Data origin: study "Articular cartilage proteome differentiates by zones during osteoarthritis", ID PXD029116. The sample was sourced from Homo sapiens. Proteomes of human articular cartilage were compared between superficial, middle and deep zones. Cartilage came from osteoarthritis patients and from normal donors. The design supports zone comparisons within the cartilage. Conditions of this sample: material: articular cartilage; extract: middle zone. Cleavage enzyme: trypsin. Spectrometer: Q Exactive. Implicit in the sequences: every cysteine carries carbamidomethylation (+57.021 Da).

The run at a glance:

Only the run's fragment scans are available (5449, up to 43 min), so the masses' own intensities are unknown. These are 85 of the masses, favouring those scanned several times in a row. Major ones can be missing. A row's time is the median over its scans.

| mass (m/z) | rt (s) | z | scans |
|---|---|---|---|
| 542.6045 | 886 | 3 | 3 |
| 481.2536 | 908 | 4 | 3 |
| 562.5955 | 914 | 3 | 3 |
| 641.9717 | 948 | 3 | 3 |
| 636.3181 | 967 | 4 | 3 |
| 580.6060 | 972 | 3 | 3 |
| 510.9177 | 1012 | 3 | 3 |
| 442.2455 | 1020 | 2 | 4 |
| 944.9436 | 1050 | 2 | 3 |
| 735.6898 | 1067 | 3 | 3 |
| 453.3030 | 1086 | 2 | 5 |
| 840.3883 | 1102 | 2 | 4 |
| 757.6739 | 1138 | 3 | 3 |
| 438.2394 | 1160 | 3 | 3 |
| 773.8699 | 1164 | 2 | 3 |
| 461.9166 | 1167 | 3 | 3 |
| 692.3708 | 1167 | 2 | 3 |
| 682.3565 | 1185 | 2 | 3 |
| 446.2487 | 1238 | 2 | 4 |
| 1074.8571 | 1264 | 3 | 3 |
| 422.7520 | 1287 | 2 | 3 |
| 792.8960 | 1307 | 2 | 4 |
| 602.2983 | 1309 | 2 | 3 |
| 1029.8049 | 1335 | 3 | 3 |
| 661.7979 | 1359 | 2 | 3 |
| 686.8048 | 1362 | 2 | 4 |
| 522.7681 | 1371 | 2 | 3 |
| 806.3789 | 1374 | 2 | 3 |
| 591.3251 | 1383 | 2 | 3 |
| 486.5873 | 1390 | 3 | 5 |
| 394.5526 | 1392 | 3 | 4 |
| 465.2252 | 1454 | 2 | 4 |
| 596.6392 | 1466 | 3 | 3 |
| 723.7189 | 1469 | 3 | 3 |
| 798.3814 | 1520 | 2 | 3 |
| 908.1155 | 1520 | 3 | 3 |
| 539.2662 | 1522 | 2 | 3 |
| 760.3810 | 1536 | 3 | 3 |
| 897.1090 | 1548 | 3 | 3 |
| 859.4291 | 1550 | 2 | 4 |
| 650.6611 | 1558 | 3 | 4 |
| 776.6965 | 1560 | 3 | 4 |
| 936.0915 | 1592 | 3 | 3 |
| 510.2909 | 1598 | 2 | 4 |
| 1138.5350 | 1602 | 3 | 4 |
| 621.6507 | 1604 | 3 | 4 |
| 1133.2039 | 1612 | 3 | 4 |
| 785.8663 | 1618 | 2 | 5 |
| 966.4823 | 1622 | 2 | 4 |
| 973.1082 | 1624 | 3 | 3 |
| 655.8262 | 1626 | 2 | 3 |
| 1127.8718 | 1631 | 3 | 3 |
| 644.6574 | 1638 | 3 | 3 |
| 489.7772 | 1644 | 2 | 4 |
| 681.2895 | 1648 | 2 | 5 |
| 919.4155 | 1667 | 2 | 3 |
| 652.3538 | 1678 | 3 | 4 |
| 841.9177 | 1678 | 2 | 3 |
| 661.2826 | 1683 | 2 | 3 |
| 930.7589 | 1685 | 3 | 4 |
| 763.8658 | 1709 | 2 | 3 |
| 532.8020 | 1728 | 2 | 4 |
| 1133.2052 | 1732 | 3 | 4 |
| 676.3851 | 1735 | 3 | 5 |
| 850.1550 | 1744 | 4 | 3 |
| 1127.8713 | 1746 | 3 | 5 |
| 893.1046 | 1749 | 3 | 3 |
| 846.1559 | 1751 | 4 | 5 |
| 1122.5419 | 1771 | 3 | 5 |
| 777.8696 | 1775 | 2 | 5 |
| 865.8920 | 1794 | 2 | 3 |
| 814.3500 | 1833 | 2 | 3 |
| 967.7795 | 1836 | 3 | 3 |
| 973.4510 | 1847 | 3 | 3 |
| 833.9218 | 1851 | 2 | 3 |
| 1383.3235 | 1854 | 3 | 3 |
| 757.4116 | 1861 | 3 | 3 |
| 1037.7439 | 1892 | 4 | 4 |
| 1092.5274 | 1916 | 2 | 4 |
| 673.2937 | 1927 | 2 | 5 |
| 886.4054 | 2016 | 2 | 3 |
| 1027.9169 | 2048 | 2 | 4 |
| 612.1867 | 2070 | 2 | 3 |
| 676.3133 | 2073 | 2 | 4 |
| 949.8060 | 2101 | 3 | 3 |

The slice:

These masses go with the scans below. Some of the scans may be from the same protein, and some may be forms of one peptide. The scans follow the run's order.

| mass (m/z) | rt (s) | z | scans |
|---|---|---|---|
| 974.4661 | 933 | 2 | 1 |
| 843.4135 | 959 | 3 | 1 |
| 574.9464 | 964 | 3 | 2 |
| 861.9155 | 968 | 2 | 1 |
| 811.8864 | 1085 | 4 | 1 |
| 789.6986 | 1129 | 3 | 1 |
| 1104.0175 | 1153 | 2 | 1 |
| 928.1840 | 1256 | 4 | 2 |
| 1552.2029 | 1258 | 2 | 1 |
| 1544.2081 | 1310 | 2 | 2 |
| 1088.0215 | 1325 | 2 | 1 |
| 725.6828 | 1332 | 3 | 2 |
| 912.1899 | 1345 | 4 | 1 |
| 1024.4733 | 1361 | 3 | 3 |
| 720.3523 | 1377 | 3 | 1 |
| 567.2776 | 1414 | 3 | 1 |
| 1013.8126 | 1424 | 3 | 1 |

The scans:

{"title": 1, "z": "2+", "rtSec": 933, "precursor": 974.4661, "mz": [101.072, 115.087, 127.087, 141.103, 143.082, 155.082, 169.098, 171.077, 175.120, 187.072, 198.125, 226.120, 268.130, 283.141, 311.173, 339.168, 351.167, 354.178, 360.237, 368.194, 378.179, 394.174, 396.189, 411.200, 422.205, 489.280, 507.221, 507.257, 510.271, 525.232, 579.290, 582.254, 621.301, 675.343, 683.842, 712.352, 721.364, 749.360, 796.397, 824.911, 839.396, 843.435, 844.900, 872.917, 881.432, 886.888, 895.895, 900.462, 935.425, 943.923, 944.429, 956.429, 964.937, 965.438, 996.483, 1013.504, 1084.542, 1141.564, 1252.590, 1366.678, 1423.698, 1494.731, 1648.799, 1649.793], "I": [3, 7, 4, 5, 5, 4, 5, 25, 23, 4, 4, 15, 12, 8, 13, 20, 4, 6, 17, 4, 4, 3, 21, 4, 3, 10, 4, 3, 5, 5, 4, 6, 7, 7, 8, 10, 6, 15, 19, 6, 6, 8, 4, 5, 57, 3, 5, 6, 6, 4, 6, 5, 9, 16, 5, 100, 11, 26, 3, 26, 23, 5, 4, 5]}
Candidate: GEP[Oxidation]GPAGPQGAP[Oxidation]GPAGEEGKR
Confidence in the match: highly likely, 90%
Annotated peaks: y(1) = 175.120; y(3) = 360.237; y(4) = 489.280; y(6) = 675.343; y(8) = 843.435; y(9) = 900.462; y(10) = 1013.504; y(10)++ = 507.257; y(11) = 1084.542; y(12) = 1141.564; y(14) = 1366.678; y(14)++ = 683.842; y(15) = 1423.698; y(15)++ = 712.352; y(16) = 1494.731; y(17)++ = 796.397; y(18) = 1648.799; y(18)++ = 824.911; y(19)++ = 881.432; b(2) = 187.072; b(6) = 525.232; b(7) = 582.254; b(11) = 935.425; y(10)-NH3 = 996.483; y(13)-NH3 = 1252.590; y(19)-NH3++ = 872.917; b(6)-H2O = 507.221; internal GP-CO = 127.087; internal PA-CO = 141.103; internal P[Oxidation]G-CO = 143.082; internal GP = 155.082; internal PA = 169.098; internal P[Oxidation]G = 171.077; internal PQ-CO = 198.125; internal PQ = 226.120; internal P[Oxidation]GP = 268.130; internal GPQ = 283.141; internal P[Oxidation]GPA = 339.168; internal AGPQ = 354.178; internal P[Oxidation]GPAG = 396.189; imm Q = 101.072; y(18) 13C = 1649.793

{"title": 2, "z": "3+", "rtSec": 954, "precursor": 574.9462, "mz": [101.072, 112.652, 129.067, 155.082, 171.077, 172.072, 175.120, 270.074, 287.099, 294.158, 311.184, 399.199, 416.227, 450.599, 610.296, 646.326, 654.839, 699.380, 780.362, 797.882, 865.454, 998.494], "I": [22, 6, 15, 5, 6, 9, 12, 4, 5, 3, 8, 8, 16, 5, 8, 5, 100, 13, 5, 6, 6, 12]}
Candidate: GANGDPGRP[Oxidation]GEP[Oxidation]GLP[Oxidation]GAR
Confidence in the match: less likely, 35%
Also possible: GANGDP[Oxidation]GRPGEP[Oxidation]GLP[Oxidation]GAR - less likely, 5%
Annotated peaks for the leading candidate: y(1) = 175.120; y(4) = 416.227; y(7) = 699.380; y(10) = 998.494; y(13)++ = 654.839; y(16)++ = 797.882; b(2) = 129.067; y(4)-NH3 = 399.199; y(13)-NH3++ = 646.326; a(2) = 101.072; internal PG = 155.082; internal P[Oxidation]G = 171.077; internal NG = 172.072; internal NGD = 287.099; internal PGR = 311.184; internal PGRP[Oxidation]GE = 610.296

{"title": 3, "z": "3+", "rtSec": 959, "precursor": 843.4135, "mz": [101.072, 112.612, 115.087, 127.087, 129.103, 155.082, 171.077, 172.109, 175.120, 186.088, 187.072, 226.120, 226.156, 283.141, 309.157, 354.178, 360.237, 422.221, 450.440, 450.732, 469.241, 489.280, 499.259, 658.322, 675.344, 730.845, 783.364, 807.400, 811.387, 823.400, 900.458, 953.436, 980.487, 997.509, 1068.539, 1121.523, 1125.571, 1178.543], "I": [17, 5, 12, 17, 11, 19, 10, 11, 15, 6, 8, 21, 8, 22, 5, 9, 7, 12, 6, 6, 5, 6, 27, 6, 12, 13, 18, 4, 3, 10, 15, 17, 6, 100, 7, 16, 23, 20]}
Relative to scan 1, this peptide measures about 580.30 Da heavier. Recurring here: that scan's b(2), y(1), y(3), y(4), y(6) and y(9).
Candidate: GEQGPKGEP[Oxidation]GPAGPQGAPGPAGEEGKR
Confidence in the match: more likely than not, 70%
Annotated peaks: y(1) = 175.120; y(3) = 360.237; y(4) = 489.280; y(6) = 675.344; y(8)++ = 422.221; y(9) = 900.458; y(9)++ = 450.732; y(10) = 997.509; y(10)++ = 499.259; y(11) = 1068.539; y(12) = 1125.571; b(2) = 187.072; b(8) = 783.364; b(10) = 953.436; b(12) = 1121.523; b(13) = 1178.543; b(16)++ = 730.845; y(3)-NH3++ = 172.109; y(6)-NH3 = 658.322; y(10)-NH3 = 980.487; internal GP-CO = 127.087; internal GP = 155.082; internal P[Oxidation]G = 171.077; internal QG = 186.088; internal PQ = 226.120; internal PK = 226.156; internal QGP = 283.141; internal AGPQ = 354.178; imm Q = 101.072

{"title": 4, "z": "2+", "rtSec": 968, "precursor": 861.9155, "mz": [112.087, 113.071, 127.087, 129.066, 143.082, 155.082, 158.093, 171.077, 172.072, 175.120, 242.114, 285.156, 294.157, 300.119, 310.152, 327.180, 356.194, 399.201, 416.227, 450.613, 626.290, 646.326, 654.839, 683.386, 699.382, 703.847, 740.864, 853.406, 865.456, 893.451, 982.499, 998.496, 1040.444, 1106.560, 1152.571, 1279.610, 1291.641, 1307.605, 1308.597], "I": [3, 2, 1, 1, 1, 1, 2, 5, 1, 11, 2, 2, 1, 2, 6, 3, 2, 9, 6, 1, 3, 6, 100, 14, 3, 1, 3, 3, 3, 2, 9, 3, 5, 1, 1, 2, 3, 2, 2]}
Candidate: GANGDP[Oxidation]GRP[Oxidation]GEPGLP[Oxidation]GAR
Confidence in the match: less likely, 35%
Annotated peaks: y(1) = 175.120; y(4) = 416.227; y(7) = 683.386; y(10) = 982.499; y(13)++ = 654.839; y(15)++ = 740.864; b(2) = 129.066; b(11) = 1040.444; b(14) = 1307.605; y(1)-NH3 = 158.093; y(4)-NH3 = 399.201; y(13)-NH3 = 1291.641; y(13)-NH3++ = 646.326; a(14) = 1279.610; parent-NH3++ = 853.406; internal PG-CO = 127.087; internal P[Oxidation]G-CO = 143.082; internal PG = 155.082; internal P[Oxidation]G = 171.077; internal NG = 172.072; internal P[Oxidation]GA = 242.114; internal P[Oxidation]GE = 300.119; internal P[Oxidation]GR = 327.180; internal P[Oxidation]GRP[Oxidation]GE = 626.290; imm R-NH3 = 112.087; b(14) 13C = 1308.597

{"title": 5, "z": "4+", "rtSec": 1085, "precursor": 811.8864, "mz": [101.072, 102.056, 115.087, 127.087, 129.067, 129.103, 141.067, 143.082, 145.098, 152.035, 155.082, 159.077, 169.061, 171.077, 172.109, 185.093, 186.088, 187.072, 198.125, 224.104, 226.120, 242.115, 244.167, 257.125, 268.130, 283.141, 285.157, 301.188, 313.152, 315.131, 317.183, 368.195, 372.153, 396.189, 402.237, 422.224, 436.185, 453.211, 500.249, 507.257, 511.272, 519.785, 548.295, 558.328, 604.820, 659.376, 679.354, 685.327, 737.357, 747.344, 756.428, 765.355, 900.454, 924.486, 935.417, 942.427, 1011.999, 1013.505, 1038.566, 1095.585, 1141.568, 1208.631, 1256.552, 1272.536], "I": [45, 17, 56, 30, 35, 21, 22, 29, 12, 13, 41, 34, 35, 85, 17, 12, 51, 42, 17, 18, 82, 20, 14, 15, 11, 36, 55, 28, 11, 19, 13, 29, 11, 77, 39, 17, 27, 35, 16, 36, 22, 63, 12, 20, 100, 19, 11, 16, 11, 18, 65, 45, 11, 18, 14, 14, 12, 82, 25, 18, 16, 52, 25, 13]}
Candidate: GEQGEAGQKGDAGAP[Oxidation]GP[Oxidation]QGPSGAP[Oxidation]GPQGPTGVTGPK
Confidence in the match: less likely, 15%
Also possible: GEQGEAGQKGDAGAP[Oxidation]GPQGP[Oxidation]SGAP[Oxidation]GPQGPTGVTGPK - less likely, 15%
Annotated peaks for the leading candidate: y(2) = 244.167; y(3) = 301.188; y(4) = 402.237; y(6) = 558.328; y(7) = 659.376; y(8) = 756.428; y(11) = 1038.566; y(11)++ = 519.785; y(12) = 1095.585; y(12)++ = 548.295; y(13) = 1208.631; y(13)++ = 604.820; b(2) = 187.072; b(3) = 315.131; b(4) = 372.153; b(10) = 942.427; b(14) = 1256.552; y(1)-H2O = 129.103; y(10)-NH3 = 924.486; y(11)-NH3++ = 511.272; b(2)-H2O = 169.061; a(2) = 159.077; internal GAP[Oxidation] = 242.115; internal AGQ = 257.125; internal P[Oxidation]GP = 268.130; internal QGP = 283.141; internal AGAP[Oxidation] = 313.152; internal P[Oxidation]QGP = 396.189; internal P[Oxidation]GPQG = 453.211; imm Q = 101.072; imm E = 102.056

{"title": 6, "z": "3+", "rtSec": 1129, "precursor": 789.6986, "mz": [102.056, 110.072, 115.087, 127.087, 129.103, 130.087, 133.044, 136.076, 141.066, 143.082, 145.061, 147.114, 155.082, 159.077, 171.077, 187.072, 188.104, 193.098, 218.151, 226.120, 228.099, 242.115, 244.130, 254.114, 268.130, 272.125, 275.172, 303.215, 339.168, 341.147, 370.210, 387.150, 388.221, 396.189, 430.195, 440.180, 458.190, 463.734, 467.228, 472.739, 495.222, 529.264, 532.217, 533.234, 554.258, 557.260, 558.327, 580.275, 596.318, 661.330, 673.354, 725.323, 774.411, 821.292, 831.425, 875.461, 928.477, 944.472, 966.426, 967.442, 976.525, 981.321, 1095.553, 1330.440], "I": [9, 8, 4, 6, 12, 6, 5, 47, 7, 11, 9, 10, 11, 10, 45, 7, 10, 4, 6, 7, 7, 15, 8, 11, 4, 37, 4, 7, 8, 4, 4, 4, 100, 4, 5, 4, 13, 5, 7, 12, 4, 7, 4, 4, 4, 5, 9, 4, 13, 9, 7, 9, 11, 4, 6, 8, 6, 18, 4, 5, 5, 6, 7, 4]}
Candidate: GEP[Oxidation]GTP[Oxidation]GSPGPAGASGNP[Oxidation]GTDGIP[Oxidation]GAK
Confidence in the match: less likely, 15%
Also possible: GEP[Oxidation]GTPGSP[Oxidation]GPAGASGNP[Oxidation]GTDGIP[Oxidation]GAK - less likely, 15%
Annotated peaks for the leading candidate: y(1) = 147.114; y(2) = 218.151; y(3) = 275.172; y(4) = 388.221; y(6) = 558.327; y(7) = 673.354; y(9) = 831.425; y(10) = 944.472; y(10)++ = 472.739; b(2) = 187.072; b(5) = 458.190; b(11) = 966.426; y(1)-H2O = 129.103; y(1)-NH3 = 130.087; y(4)-H2O = 370.210; y(10)-H2O++ = 463.734; b(5)-H2O = 440.180; a(2) = 159.077; a(3) = 272.125; a(5) = 430.195; internal PG-CO = 127.087; internal P[Oxidation]G-CO = 143.082; internal GS = 145.061; internal PG = 155.082; internal P[Oxidation]G = 171.077; internal GPA = 226.120; internal NP[Oxidation] = 228.099; internal GSP = 242.115; internal SPGP = 339.168; internal P[Oxidation]GTD = 387.150; internal P[Oxidation]GTDGI = 557.260; imm E = 102.056

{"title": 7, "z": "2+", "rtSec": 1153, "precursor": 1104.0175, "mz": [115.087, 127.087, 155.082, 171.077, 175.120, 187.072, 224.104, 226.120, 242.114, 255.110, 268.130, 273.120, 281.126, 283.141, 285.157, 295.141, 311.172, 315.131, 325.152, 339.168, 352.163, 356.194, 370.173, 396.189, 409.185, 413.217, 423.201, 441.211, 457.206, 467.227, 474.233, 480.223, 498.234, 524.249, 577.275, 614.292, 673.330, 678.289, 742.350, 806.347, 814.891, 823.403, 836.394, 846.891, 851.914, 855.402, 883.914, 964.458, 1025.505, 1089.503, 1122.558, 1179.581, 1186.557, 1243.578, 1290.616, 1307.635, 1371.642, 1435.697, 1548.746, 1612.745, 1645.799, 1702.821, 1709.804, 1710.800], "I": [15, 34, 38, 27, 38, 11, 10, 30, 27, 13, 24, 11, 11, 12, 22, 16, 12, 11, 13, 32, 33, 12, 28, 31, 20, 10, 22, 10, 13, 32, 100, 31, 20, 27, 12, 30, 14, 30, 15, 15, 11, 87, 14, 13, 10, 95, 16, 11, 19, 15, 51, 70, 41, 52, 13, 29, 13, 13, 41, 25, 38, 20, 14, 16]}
Candidate: GASGPAGPP[Oxidation]GAQGPP[Oxidation]GLQGM[Oxidation]P[Oxidation]GER
Confidence in the match: more likely than not, 70%
Annotated peaks: y(1) = 175.120; y(4) = 474.233; y(6) = 678.289; y(7) = 806.347; y(10) = 1089.503; y(11) = 1186.557; y(12) = 1243.578; y(13) = 1371.642; y(16) = 1612.745; y(17) = 1709.804; y(17)++ = 855.402; y(18)++ = 883.914; b(4) = 273.120; b(5) = 370.173; b(6) = 441.211; b(7) = 498.234; b(11) = 836.394; b(12) = 964.458; y(4)-NH3 = 457.206; y(6)-CH4SO = 614.292; y(7)-CH4SO = 742.350; y(10)-CH4SO = 1025.505; y(11)-CH4SO = 1122.558; y(12)-CH4SO = 1179.581; y(13)-CH4SO = 1307.635; y(15)-CH4SO = 1435.697; y(16)-CH4SO = 1548.746; y(17)-CH4SO = 1645.799; y(17)-CH4SO++ = 823.403; y(17)-NH3++ = 846.891; y(18)-CH4SO = 1702.821; y(18)-CH4SO++ = 851.914; b(4)-H2O = 255.110; b(5)-H2O = 352.163; b(6)-H2O = 423.201; b(7)-H2O = 480.223; b(8)-H2O = 577.275; a(6) = 413.217; internal GP-CO = 127.087; internal GP = 155.082; internal P[Oxidation]G = 171.077; internal GE = 187.072; internal SGP-H2O = 224.104; internal GPA = 226.120; internal SGP = 242.114; internal GPP[Oxidation] = 268.130; internal QGP = 283.141; internal GPP[Oxidation]G = 325.152; internal AGPP[Oxidation] = 339.168; internal GLQG = 356.194; internal QGPP[Oxidation] = 396.189; internal PP[Oxidation]GAQ = 467.227; internal PP[Oxidation]GAQG = 524.249; y(17) 13C = 1710.800

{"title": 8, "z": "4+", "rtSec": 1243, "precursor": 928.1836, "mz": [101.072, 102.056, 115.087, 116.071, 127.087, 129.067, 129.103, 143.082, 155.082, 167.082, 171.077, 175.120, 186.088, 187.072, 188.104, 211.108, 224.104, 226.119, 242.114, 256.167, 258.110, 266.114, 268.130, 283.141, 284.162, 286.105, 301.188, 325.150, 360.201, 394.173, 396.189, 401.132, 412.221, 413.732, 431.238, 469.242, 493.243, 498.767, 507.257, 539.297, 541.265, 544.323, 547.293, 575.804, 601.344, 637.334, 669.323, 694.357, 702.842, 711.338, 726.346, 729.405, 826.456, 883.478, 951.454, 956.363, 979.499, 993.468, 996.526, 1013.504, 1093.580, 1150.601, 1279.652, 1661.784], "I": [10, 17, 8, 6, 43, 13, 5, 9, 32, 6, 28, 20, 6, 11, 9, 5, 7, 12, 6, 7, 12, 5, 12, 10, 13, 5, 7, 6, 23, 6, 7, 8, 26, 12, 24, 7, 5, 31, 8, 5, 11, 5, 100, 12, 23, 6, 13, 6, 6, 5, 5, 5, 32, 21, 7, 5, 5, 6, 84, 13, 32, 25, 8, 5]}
Candidate: AGEP[Oxidation]GLQGPAGPP[Oxidation]GEKGEP[Oxidation]GDDGPSGAEGPP[Oxidation]GPQGLAGQR
Confidence in the match: less likely, 35%
Annotated peaks: y(1) = 175.120; y(3) = 360.201; y(4) = 431.238; y(5) = 544.323; y(6) = 601.344; y(7) = 729.405; y(8) = 826.456; y(8)++ = 413.732; y(9) = 883.478; y(10) = 996.526; y(10)++ = 498.767; y(11) = 1093.580; y(11)++ = 547.293; y(12) = 1150.601; y(12)++ = 575.804; y(13) = 1279.652; b(2) = 129.067; b(3) = 258.110; b(6) = 541.265; b(7) = 669.323; b(8) = 726.346; b(11) = 951.454; b(18) = 1661.784; y(10)-NH3 = 979.499; a(2) = 101.072; internal GP-CO = 127.087; internal P[Oxidation]G-CO = 143.082; internal GP = 155.082; internal P[Oxidation]G = 171.077; internal QG = 186.088; internal GE = 187.072; internal PP[Oxidation] = 211.108; internal GPS-H2O = 224.104; internal PQ = 226.119; internal GPS = 242.114; internal GPP[Oxidation] = 268.130; internal QGP = 283.141; internal P[Oxidation]GL = 284.162; internal P[Oxidation]GD = 286.105; internal GPP[Oxidation]G = 325.150; internal P[Oxidation]GPQ = 396.189; internal P[Oxidation]GDD = 401.132; internal P[Oxidation]GLQ = 412.221; internal P[Oxidation]GLQG = 469.242; internal PP[Oxidation]GPQ = 493.243; imm E = 102.056

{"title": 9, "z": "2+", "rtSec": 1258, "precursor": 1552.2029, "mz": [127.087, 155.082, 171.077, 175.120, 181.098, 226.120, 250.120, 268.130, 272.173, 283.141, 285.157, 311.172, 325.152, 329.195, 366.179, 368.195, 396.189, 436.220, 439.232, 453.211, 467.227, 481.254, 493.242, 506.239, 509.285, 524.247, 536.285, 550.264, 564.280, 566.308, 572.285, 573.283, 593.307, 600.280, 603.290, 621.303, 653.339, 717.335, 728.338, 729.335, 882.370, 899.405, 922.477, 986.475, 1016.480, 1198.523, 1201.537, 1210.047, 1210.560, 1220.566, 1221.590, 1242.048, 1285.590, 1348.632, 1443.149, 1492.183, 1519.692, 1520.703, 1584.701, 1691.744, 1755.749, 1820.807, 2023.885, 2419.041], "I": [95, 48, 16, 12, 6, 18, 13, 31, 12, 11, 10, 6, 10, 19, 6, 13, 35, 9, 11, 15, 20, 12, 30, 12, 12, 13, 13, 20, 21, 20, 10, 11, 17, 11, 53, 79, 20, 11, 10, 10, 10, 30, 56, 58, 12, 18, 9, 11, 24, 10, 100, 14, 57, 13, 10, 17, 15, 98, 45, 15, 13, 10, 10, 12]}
Candidate: GPP[Oxidation]GPAGAP[Oxidation]GPQGFQGNP[Oxidation]GEP[Oxidation]GEP[Oxidation]GVSGP[Oxidation]MGPR
Confidence in the match: less likely, 35%
Also possible: GPP[Oxidation]GPAGAP[Oxidation]GPQGFQGNP[Oxidation]GEP[Oxidation]GEP[Oxidation]GVSGPM[Oxidation]GPR - less likely, 30%
Annotated peaks for the leading candidate: y(1) = 175.120; y(2) = 272.173; y(3) = 329.195; y(5) = 573.283; y(7) = 717.335; y(10) = 986.475; y(13) = 1285.590; y(16) = 1584.701; y(25)++ = 1242.048; b(2) = 155.082; b(3) = 268.130; b(4) = 325.152; b(6) = 493.242; b(7) = 550.264; b(8) = 621.303; b(12) = 1016.480; b(14) = 1220.566; b(15) = 1348.632; b(17) = 1519.692; b(3)-H2O = 250.120; b(8)-H2O = 603.290; a(2) = 127.087; a(8) = 593.307; internal P[Oxidation]G = 171.077; internal PQ = 226.120; internal GPQ = 283.141; internal P[Oxidation]GPQ = 396.189; internal PP[Oxidation]GPA = 436.220; internal P[Oxidation]GPQG = 453.211; internal P[Oxidation]GPAGA = 467.227; internal P[Oxidation]GPQGF = 600.280

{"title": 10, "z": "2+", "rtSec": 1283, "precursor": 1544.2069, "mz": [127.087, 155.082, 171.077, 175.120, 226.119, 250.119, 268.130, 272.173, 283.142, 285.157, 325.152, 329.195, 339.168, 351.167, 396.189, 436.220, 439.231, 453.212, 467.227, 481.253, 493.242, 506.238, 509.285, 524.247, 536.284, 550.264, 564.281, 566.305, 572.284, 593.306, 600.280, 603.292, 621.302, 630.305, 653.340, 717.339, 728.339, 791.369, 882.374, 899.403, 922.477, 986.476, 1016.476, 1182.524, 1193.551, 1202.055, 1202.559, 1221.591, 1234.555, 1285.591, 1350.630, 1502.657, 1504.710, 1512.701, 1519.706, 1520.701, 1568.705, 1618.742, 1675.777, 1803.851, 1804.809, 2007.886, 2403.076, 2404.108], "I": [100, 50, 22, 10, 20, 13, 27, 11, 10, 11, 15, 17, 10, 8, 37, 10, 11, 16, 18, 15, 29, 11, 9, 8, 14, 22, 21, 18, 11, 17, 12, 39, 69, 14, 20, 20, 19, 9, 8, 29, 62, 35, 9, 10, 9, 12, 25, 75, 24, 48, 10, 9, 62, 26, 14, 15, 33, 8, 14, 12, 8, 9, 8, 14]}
Candidate: GPP[Oxidation]GPAGAP[Oxidation]GPQGFQGNPGEP[Oxidation]GEP[Oxidation]GVSGP[Oxidation]MGPR
Confidence in the match: less likely, 35%
Also possible: GPP[Oxidation]GPAGAP[Oxidation]GPQGFQGNPGEP[Oxidation]GEP[Oxidation]GVSGPM[Oxidation]GPR - less likely, 30%
Annotated peaks for the leading candidate: y(1) = 175.120; y(2) = 272.173; y(3) = 329.195; y(6) = 630.305; y(7) = 717.339; y(10) = 986.476; y(13) = 1285.591; y(16) = 1568.705; b(2) = 155.082; b(3) = 268.130; b(4) = 325.152; b(6) = 493.242; b(7) = 550.264; b(8) = 621.302; b(10) = 791.369; b(12) = 1016.476; b(17) = 1519.706; b(3)-H2O = 250.119; b(8)-H2O = 603.292; b(14)-H2O = 1202.559; a(2) = 127.087; a(8) = 593.306; internal P[Oxidation]G = 171.077; internal PQ = 226.119; internal GPQ = 283.142; internal P[Oxidation]GPA = 339.168; internal P[Oxidation]GPQ = 396.189; internal PP[Oxidation]GPA = 436.220; internal P[Oxidation]GPQG = 453.212; internal P[Oxidation]GPAGA = 467.227; internal P[Oxidation]GPQGF = 600.280; b(17) 13C = 1520.701

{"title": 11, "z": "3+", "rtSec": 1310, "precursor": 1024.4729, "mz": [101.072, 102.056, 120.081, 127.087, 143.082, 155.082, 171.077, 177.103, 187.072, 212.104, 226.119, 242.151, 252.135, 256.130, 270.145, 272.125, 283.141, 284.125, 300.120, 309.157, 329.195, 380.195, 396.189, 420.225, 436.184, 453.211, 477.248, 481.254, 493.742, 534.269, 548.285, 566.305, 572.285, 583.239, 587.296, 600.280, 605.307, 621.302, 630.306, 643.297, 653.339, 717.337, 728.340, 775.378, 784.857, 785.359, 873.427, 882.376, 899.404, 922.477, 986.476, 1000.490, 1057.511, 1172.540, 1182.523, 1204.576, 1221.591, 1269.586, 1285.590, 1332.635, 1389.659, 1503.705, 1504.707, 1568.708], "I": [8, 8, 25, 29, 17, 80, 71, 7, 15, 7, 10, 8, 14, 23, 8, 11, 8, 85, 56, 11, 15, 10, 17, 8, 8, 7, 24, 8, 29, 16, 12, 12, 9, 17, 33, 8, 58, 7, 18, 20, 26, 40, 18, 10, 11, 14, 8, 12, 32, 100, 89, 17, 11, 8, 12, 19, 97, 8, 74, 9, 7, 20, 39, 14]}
Candidate: GPPGPAGAP[Oxidation]GPQGFQGNPGEP[Oxidation]GEP[Oxidation]GVSGP[Oxidation]MGPR
Confidence in the match: more likely than not, 75%
Annotated peaks: y(3) = 329.195; y(6) = 630.306; y(7) = 717.337; y(9) = 873.427; y(10) = 986.476; y(10)++ = 493.742; y(12) = 1172.540; y(13) = 1285.590; y(13)++ = 643.297; y(16) = 1568.708; y(16)++ = 784.857; b(2) = 155.082; b(3) = 252.135; b(4) = 309.157; b(6) = 477.248; b(7) = 534.269; b(8) = 605.307; b(10) = 775.378; b(12) = 1000.490; b(13) = 1057.511; b(14) = 1204.576; b(15) = 1332.635; b(16) = 1389.659; b(17) = 1503.705; b(8)-H2O = 587.296; a(2) = 127.087; internal P[Oxidation]G-CO = 143.082; internal P[Oxidation]G = 171.077; internal GE = 187.072; internal NP = 212.104; internal PQ = 226.119; internal P[Oxidation]GV = 270.145; internal GPQ = 283.141; internal PGE = 284.125; internal GEP[Oxidation] = 300.120; internal PGPAG = 380.195; internal P[Oxidation]GPQ = 396.189; internal PPGPA = 420.225; internal P[Oxidation]GPQG = 453.211; internal PGEP[Oxidation]GE = 583.239; internal P[Oxidation]GPQGF = 600.280; imm Q = 101.072; imm E = 102.056; imm F = 120.081; y(16)++ 13C = 785.359

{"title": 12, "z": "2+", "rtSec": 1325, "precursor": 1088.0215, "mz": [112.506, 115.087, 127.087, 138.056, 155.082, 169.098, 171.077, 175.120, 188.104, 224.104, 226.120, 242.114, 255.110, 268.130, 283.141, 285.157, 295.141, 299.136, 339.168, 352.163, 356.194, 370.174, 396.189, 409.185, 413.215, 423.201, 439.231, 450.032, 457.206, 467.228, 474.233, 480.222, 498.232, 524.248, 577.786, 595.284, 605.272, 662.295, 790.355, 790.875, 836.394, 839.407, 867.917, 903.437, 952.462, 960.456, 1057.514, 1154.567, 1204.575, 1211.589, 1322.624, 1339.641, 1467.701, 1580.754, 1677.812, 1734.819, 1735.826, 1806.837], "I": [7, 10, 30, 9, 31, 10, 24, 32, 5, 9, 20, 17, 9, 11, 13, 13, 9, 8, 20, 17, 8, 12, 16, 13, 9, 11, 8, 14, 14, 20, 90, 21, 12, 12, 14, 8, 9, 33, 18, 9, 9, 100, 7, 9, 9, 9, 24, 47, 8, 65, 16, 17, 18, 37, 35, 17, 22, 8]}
Candidate: GASGPAGPP[Oxidation]GAQGPPGLQGMP[Oxidation]GER
Confidence in the match: more likely than not, 75%
Annotated peaks: y(1) = 175.120; y(4) = 474.233; y(5) = 605.272; y(6) = 662.295; y(7) = 790.355; y(8) = 903.437; y(9) = 960.456; y(10) = 1057.514; y(11) = 1154.567; y(12) = 1211.589; y(13) = 1339.641; y(15) = 1467.701; y(16) = 1580.754; y(16)++ = 790.875; y(17) = 1677.812; y(17)++ = 839.407; y(18) = 1734.819; y(18)++ = 867.917; b(5) = 370.174; b(7) = 498.232; b(8) = 595.284; b(11) = 836.394; y(4)-NH3 = 457.206; y(13)-NH3 = 1322.624; b(4)-H2O = 255.110; b(5)-H2O = 352.163; b(6)-H2O = 423.201; b(7)-H2O = 480.222; a(3) = 188.104; internal GP-CO = 127.087; internal GP = 155.082; internal PA = 169.098; internal P[Oxidation]G = 171.077; internal SGP-H2O = 224.104; internal GPA = 226.120; internal SGP = 242.114; internal GPP[Oxidation] = 268.130; internal QGP = 283.141; internal AGPP[Oxidation] = 339.168; internal GLQG = 356.194; internal PP[Oxidation]GAQ = 467.228; internal PP[Oxidation]GAQG = 524.248; y(18) 13C = 1735.826

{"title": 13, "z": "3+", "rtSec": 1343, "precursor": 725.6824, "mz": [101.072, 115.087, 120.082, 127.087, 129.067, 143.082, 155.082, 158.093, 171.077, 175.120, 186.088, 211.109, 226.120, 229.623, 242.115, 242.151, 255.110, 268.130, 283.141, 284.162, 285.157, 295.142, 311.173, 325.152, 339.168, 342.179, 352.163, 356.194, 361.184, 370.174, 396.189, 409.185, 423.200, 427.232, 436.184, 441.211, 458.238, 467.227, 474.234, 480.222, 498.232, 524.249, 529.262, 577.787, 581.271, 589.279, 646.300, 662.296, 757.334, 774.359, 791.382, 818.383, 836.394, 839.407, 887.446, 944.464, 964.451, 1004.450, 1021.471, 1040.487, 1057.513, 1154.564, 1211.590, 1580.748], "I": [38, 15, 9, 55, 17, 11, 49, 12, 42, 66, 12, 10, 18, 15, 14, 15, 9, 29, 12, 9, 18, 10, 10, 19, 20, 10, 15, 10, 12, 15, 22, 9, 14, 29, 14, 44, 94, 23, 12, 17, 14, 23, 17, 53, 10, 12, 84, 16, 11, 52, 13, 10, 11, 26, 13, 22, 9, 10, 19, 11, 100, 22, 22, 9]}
Candidate: GASGPAGPP[Oxidation]GAQGPP[Oxidation]GLQGMPGER
Confidence in the match: more likely than not, 70%
Annotated peaks: y(1) = 175.120; y(3) = 361.184; y(4) = 458.238; y(4)++ = 229.623; y(5) = 589.279; y(5)++ = 295.142; y(6) = 646.300; y(7) = 774.359; y(8) = 887.446; y(9) = 944.464; y(10) = 1057.513; y(10)++ = 529.262; y(11) = 1154.564; y(11)++ = 577.787; y(12) = 1211.590; y(16) = 1580.748; y(17)++ = 839.407; b(2) = 129.067; b(5) = 370.174; b(6) = 441.211; b(7) = 498.232; b(11) = 836.394; b(12) = 964.451; b(13) = 1021.471; y(1)-NH3 = 158.093; y(7)-NH3 = 757.334; y(10)-NH3 = 1040.487; b(4)-H2O = 255.110; b(5)-H2O = 352.163; b(6)-H2O = 423.200; b(7)-H2O = 480.222; b(11)-H2O = 818.383; b(13)-NH3 = 1004.450; a(2) = 101.072; a(5) = 342.179; internal GP-CO = 127.087; internal P[Oxidation]G-CO = 143.082; internal GP = 155.082; internal P[Oxidation]G = 171.077; internal QG = 186.088; internal PP[Oxidation] = 211.109; internal GPA = 226.120; internal SGP = 242.115; internal LQ = 242.151; internal GPP[Oxidation] = 268.130; internal QGP = 283.141; internal P[Oxidation]GL = 284.162; internal GPP[Oxidation]G = 325.152; internal AGPP[Oxidation] = 339.168; internal GLQG = 356.194; internal QGPP[Oxidation] = 396.189; internal PP[Oxidation]GAQ = 467.227; internal PP[Oxidation]GAQG = 524.249

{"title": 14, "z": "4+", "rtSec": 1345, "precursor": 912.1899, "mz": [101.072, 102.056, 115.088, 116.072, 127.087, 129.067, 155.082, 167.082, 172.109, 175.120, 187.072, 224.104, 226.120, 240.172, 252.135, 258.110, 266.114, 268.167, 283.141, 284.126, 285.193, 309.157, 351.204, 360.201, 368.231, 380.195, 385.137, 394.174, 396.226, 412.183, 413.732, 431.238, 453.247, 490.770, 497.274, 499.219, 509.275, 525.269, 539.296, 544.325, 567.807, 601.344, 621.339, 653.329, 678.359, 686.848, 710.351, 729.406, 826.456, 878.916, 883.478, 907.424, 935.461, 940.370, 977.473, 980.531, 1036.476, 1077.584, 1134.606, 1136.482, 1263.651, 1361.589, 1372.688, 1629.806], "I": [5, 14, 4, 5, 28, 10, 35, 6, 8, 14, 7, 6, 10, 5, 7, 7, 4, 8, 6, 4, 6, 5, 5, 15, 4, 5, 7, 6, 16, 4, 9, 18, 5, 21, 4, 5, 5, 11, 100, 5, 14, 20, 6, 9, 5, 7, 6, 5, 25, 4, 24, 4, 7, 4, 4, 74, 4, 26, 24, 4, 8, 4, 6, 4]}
Candidate: AGEPGLQGPAGPPGEKGEPGDDGPSGAEGPPGPQGLAGQR
Confidence in the match: almost certain, 99%
Annotated peaks: y(1) = 175.120; y(3) = 360.201; y(4) = 431.238; y(5) = 544.325; y(6) = 601.344; y(7) = 729.406; y(8) = 826.456; y(8)++ = 413.732; y(9) = 883.478; y(10) = 980.531; y(10)++ = 490.770; y(11) = 1077.584; y(11)++ = 539.296; y(12) = 1134.606; y(12)++ = 567.807; y(13) = 1263.651; b(2) = 129.067; b(3) = 258.110; b(5) = 412.183; b(6) = 525.269; b(7) = 653.329; b(8) = 710.351; b(11) = 935.461; b(18) = 1629.806; b(5)-H2O = 394.174; a(2) = 101.072; a(6) = 497.274; internal PG-CO = 127.087; internal PG = 155.082; internal GE = 187.072; internal PQ = 226.120; internal GPP = 252.135; internal GEP-H2O = 266.114; internal PGL = 268.167; internal QGP = 283.141; internal GEP = 284.126; internal GPPG = 309.157; internal PGPQ = 380.195; internal PGDD = 385.137; internal PGLQ = 396.226; internal PGLQG = 453.247; internal PSGAEG = 499.219; internal PPGEK = 509.275; imm E = 102.056

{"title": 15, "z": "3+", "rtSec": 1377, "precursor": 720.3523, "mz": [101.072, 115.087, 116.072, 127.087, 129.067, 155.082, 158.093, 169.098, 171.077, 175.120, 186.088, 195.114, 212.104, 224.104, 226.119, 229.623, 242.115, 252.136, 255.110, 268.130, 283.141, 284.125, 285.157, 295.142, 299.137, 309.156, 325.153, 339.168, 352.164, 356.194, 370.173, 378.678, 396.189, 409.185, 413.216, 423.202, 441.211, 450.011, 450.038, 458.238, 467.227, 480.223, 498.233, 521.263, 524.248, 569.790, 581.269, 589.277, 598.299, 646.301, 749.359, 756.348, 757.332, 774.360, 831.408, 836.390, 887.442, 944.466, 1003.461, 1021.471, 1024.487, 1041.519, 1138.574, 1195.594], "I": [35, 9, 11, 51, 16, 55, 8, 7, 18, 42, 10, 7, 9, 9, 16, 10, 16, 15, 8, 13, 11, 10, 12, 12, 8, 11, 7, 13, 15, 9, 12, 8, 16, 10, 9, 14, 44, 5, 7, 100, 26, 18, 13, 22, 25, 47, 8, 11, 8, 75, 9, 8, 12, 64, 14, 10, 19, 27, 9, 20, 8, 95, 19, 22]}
Candidate: GASGPAGPP[Oxidation]GAQGPPGLQGMPGER
Confidence in the match: more likely than not, 70%
Annotated peaks: y(1) = 175.120; y(4) = 458.238; y(4)++ = 229.623; y(5) = 589.277; y(5)++ = 295.142; y(6) = 646.301; y(7) = 774.360; y(8) = 887.442; y(9) = 944.466; y(10) = 1041.519; y(10)++ = 521.263; y(11) = 1138.574; y(11)++ = 569.790; y(12) = 1195.594; y(12)++ = 598.299; y(17)++ = 831.408; b(2) = 129.067; b(5) = 370.173; b(6) = 441.211; b(7) = 498.233; b(11) = 836.390; b(13) = 1021.471; y(1)-NH3 = 158.093; y(7)-H2O = 756.348; y(7)-NH3 = 757.332; y(7)-H2O++ = 378.678; y(10)-NH3 = 1024.487; b(4)-H2O = 255.110; b(5)-H2O = 352.164; b(6)-H2O = 423.202; b(7)-H2O = 480.223; b(13)-H2O = 1003.461; a(2) = 101.072; a(6) = 413.216; internal GP-CO = 127.087; internal GP = 155.082; internal PA = 169.098; internal P[Oxidation]G = 171.077; internal QG = 186.088; internal PP = 195.114; internal SGP-H2O = 224.104; internal GPA = 226.119; internal SGP = 242.115; internal GPP = 252.136; internal GPP[Oxidation] = 268.130; internal QGP = 283.141; internal PGE = 284.125; internal GPPG = 309.156; internal GPP[Oxidation]G = 325.153; internal AGPP[Oxidation] = 339.168; internal GLQG = 356.194; internal PP[Oxidation]GAQ = 467.227; internal PP[Oxidation]GAQG = 524.248

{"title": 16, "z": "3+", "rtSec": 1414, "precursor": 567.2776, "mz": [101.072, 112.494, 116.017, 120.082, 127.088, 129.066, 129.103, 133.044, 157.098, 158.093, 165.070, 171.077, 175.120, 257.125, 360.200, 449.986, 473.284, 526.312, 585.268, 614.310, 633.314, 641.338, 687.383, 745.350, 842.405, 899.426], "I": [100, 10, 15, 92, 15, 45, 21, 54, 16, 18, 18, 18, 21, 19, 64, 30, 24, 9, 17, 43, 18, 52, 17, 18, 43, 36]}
Candidate: GAQLGVM[Oxidation]QGPMGPMGPR
Confidence in the match: highly likely, 90%
Annotated peaks: y(1) = 175.120; y(6) = 614.310; y(7) = 745.350; y(8) = 842.405; y(9) = 899.426; b(2) = 129.066; b(3) = 257.125; y(1)-NH3 = 158.093; a(2) = 101.072; internal GV-CO = 129.103; internal GV = 157.098

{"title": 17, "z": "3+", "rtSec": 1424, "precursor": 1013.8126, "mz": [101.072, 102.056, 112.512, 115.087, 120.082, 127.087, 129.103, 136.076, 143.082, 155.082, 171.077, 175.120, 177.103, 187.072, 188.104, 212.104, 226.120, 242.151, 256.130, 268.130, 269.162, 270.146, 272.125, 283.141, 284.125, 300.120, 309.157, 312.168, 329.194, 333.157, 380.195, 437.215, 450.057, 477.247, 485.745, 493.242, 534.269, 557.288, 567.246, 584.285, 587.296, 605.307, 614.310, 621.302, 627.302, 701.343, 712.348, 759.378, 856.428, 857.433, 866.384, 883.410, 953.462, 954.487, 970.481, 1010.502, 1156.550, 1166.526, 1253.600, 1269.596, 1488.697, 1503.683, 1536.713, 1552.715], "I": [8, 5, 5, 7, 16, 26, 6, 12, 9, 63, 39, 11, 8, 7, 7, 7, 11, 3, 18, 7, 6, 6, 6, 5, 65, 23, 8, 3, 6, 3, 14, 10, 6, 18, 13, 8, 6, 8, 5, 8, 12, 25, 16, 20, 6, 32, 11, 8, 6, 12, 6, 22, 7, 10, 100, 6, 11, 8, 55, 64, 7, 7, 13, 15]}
Candidate: GPPGPAGAPGPQGFQGNP[Oxidation]GEPGEP[Oxidation]GVSGPMGPR
Confidence in the match: about even, 50%
Annotated peaks: y(1) = 175.120; y(3) = 329.194; y(5) = 557.288; y(6) = 614.310; y(7) = 701.343; y(9) = 857.433; y(10) = 970.481; y(10)++ = 485.745; y(12) = 1156.550; y(13) = 1253.600; y(13)++ = 627.302; y(16) = 1552.715; b(2) = 155.082; b(4) = 309.157; b(6) = 477.247; b(7) = 534.269; b(8) = 605.307; b(10) = 759.378; b(11) = 856.428; y(3)-NH3 = 312.168; y(10)-NH3 = 953.462; b(8)-H2O = 587.296; a(2) = 127.087; internal P[Oxidation]G-CO = 143.082; internal P[Oxidation]G = 171.077; internal GE = 187.072; internal PQ = 226.120; internal P[Oxidation]GV = 270.146; internal GPQ = 283.141; internal GEP = 284.125; internal P[Oxidation]GE = 300.120; internal QGF = 333.157; internal PGPQ = 380.195; internal PGPQG = 437.215; internal PGPQGF = 584.285; imm Q = 101.072; imm E = 102.056; imm F = 120.082

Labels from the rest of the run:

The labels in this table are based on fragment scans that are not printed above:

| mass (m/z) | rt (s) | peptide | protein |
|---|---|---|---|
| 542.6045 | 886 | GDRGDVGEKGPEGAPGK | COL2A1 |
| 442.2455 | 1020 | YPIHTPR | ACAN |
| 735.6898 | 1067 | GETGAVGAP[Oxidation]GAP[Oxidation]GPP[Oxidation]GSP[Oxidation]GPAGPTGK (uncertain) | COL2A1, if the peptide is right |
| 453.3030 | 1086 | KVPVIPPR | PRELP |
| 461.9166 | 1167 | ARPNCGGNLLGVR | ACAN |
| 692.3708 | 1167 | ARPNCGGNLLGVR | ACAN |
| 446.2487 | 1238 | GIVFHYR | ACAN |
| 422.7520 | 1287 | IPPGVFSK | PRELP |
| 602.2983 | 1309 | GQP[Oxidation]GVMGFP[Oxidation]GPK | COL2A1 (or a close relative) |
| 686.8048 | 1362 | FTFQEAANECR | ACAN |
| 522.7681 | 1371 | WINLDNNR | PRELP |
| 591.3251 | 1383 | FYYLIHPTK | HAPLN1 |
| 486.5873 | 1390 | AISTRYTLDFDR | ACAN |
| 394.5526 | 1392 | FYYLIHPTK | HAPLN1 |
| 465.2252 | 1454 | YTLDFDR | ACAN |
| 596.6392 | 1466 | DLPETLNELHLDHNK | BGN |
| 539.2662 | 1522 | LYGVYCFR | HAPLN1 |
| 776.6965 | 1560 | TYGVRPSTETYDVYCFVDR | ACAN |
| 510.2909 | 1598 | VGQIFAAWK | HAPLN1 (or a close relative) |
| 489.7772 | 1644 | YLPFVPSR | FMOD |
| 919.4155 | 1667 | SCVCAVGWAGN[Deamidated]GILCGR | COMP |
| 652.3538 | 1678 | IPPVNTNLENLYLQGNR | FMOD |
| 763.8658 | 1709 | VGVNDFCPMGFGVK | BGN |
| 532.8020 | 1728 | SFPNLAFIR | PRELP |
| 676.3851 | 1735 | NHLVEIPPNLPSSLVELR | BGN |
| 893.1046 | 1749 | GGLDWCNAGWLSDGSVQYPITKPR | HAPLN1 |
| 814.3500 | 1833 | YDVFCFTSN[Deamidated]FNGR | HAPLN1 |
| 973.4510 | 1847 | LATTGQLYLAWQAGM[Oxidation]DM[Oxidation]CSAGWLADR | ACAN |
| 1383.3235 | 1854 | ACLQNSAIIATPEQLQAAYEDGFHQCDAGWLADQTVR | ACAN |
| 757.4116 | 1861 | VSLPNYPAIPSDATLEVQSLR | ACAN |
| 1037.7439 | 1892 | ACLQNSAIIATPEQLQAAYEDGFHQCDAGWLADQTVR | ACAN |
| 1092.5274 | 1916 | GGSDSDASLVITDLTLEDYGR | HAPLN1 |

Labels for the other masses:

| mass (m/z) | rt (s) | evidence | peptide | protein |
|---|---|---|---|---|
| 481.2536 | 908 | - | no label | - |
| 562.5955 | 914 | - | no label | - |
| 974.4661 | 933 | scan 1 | GEP[Oxidation]GPAGPQGAP[Oxidation]GPAGEEGKR | COL2A1 |
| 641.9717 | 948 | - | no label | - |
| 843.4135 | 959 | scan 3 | GEQGPKGEP[Oxidation]GPAGPQGAPGPAGEEGKR (uncertain) | COL2A1, if the peptide is right |
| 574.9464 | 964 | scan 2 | GANGDPGRP[Oxidation]GEP[Oxidation]GLP[Oxidation]GAR (only a guess) | COL2A1, if the peptide is right |
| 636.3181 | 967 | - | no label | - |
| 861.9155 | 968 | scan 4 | GANGDP[Oxidation]GRP[Oxidation]GEPGLP[Oxidation]GAR (only a guess) | COL2A1, if the peptide is right |
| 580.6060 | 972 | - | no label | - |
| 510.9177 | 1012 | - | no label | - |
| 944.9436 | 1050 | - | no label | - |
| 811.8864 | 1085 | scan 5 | GEQGEAGQKGDAGAP[Oxidation]GP[Oxidation]QGPSGAP[Oxidation]GPQGPTGVTGPK (only a guess) | COL2A1, if the peptide is right |
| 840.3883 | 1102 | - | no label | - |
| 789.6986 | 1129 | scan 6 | GEP[Oxidation]GTP[Oxidation]GSPGPAGASGNP[Oxidation]GTDGIP[Oxidation]GAK (only a guess) | COL2A1, if the peptide is right |
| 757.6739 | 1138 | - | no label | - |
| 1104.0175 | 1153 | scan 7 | GASGPAGPP[Oxidation]GAQGPP[Oxidation]GLQGM[Oxidation]P[Oxidation]GER (uncertain) | COL2A1, if the peptide is right |
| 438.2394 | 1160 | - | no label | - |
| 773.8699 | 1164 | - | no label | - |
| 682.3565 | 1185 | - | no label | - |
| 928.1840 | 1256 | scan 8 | AGEP[Oxidation]GLQGPAGPP[Oxidation]GEKGEP[Oxidation]GDDGPSGAEGPP[Oxidation]GPQGLAGQR (only a guess) | COL2A1, if the peptide is right |
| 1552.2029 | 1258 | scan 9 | GPP[Oxidation]GPAGAP[Oxidation]GPQGFQGNP[Oxidation]GEP[Oxidation]GEP[Oxidation]GVSGP[Oxidation]MGPR (only a guess) | COL2A1, if the peptide is right |
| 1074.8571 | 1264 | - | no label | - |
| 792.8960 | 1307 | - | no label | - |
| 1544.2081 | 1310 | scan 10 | GPP[Oxidation]GPAGAP[Oxidation]GPQGFQGNPGEP[Oxidation]GEP[Oxidation]GVSGP[Oxidation]MGPR (only a guess) | COL2A1, if the peptide is right |
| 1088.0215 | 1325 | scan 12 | GASGPAGPP[Oxidation]GAQGPPGLQGMP[Oxidation]GER (uncertain) | COL2A1, if the peptide is right |
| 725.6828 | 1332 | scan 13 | GASGPAGPP[Oxidation]GAQGPP[Oxidation]GLQGMPGER (uncertain) | COL2A1, if the peptide is right |
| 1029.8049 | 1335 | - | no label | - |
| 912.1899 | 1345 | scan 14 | AGEPGLQGPAGPPGEKGEPGDDGPSGAEGPPGPQGLAGQR | COL2A1 |
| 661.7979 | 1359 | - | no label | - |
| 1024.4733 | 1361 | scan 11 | GPPGPAGAP[Oxidation]GPQGFQGNPGEP[Oxidation]GEP[Oxidation]GVSGP[Oxidation]MGPR (uncertain) | COL2A1, if the peptide is right |
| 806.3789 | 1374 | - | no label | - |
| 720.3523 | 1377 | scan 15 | GASGPAGPP[Oxidation]GAQGPPGLQGMPGER (uncertain) | COL2A1, if the peptide is right |
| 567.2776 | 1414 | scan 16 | GAQLGVM[Oxidation]QGPMGPMGPR | COL2A1 |
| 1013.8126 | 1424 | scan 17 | GPPGPAGAPGPQGFQGNP[Oxidation]GEPGEP[Oxidation]GVSGPMGPR (uncertain) | COL2A1, if the peptide is right |
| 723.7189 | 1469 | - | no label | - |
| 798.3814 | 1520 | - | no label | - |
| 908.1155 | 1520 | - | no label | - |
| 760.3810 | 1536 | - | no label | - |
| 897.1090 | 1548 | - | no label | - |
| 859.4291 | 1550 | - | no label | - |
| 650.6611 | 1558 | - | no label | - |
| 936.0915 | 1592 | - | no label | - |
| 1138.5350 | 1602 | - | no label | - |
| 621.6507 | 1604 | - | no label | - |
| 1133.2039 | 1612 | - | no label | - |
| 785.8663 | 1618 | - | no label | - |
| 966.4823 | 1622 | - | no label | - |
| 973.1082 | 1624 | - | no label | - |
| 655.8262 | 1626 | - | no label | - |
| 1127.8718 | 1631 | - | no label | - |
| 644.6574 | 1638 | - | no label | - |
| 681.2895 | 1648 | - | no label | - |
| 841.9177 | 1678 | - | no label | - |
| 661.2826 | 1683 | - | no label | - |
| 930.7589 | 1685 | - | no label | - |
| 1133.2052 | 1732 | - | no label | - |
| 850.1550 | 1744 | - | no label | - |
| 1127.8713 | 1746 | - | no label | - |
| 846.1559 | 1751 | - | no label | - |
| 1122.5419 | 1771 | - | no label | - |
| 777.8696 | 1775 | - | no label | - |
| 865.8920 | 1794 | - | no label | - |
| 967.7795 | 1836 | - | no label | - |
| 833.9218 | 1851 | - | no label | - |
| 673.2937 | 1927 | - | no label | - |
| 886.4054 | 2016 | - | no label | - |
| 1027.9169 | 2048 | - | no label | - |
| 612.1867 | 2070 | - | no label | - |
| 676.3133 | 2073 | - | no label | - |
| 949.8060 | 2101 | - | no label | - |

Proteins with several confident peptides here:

- Scans 1, 14 and 16: 3 peptides of Collagen alpha-1(II) chain (COL2A1, P02458). These scans cover residues 193-209, 471-491 and 941-980 of its 1487 residues. Scans 2, 3, 4, 5, 6, 7, 8, 9, 10, 11, 12, 13, 15 and 17 may belong here too.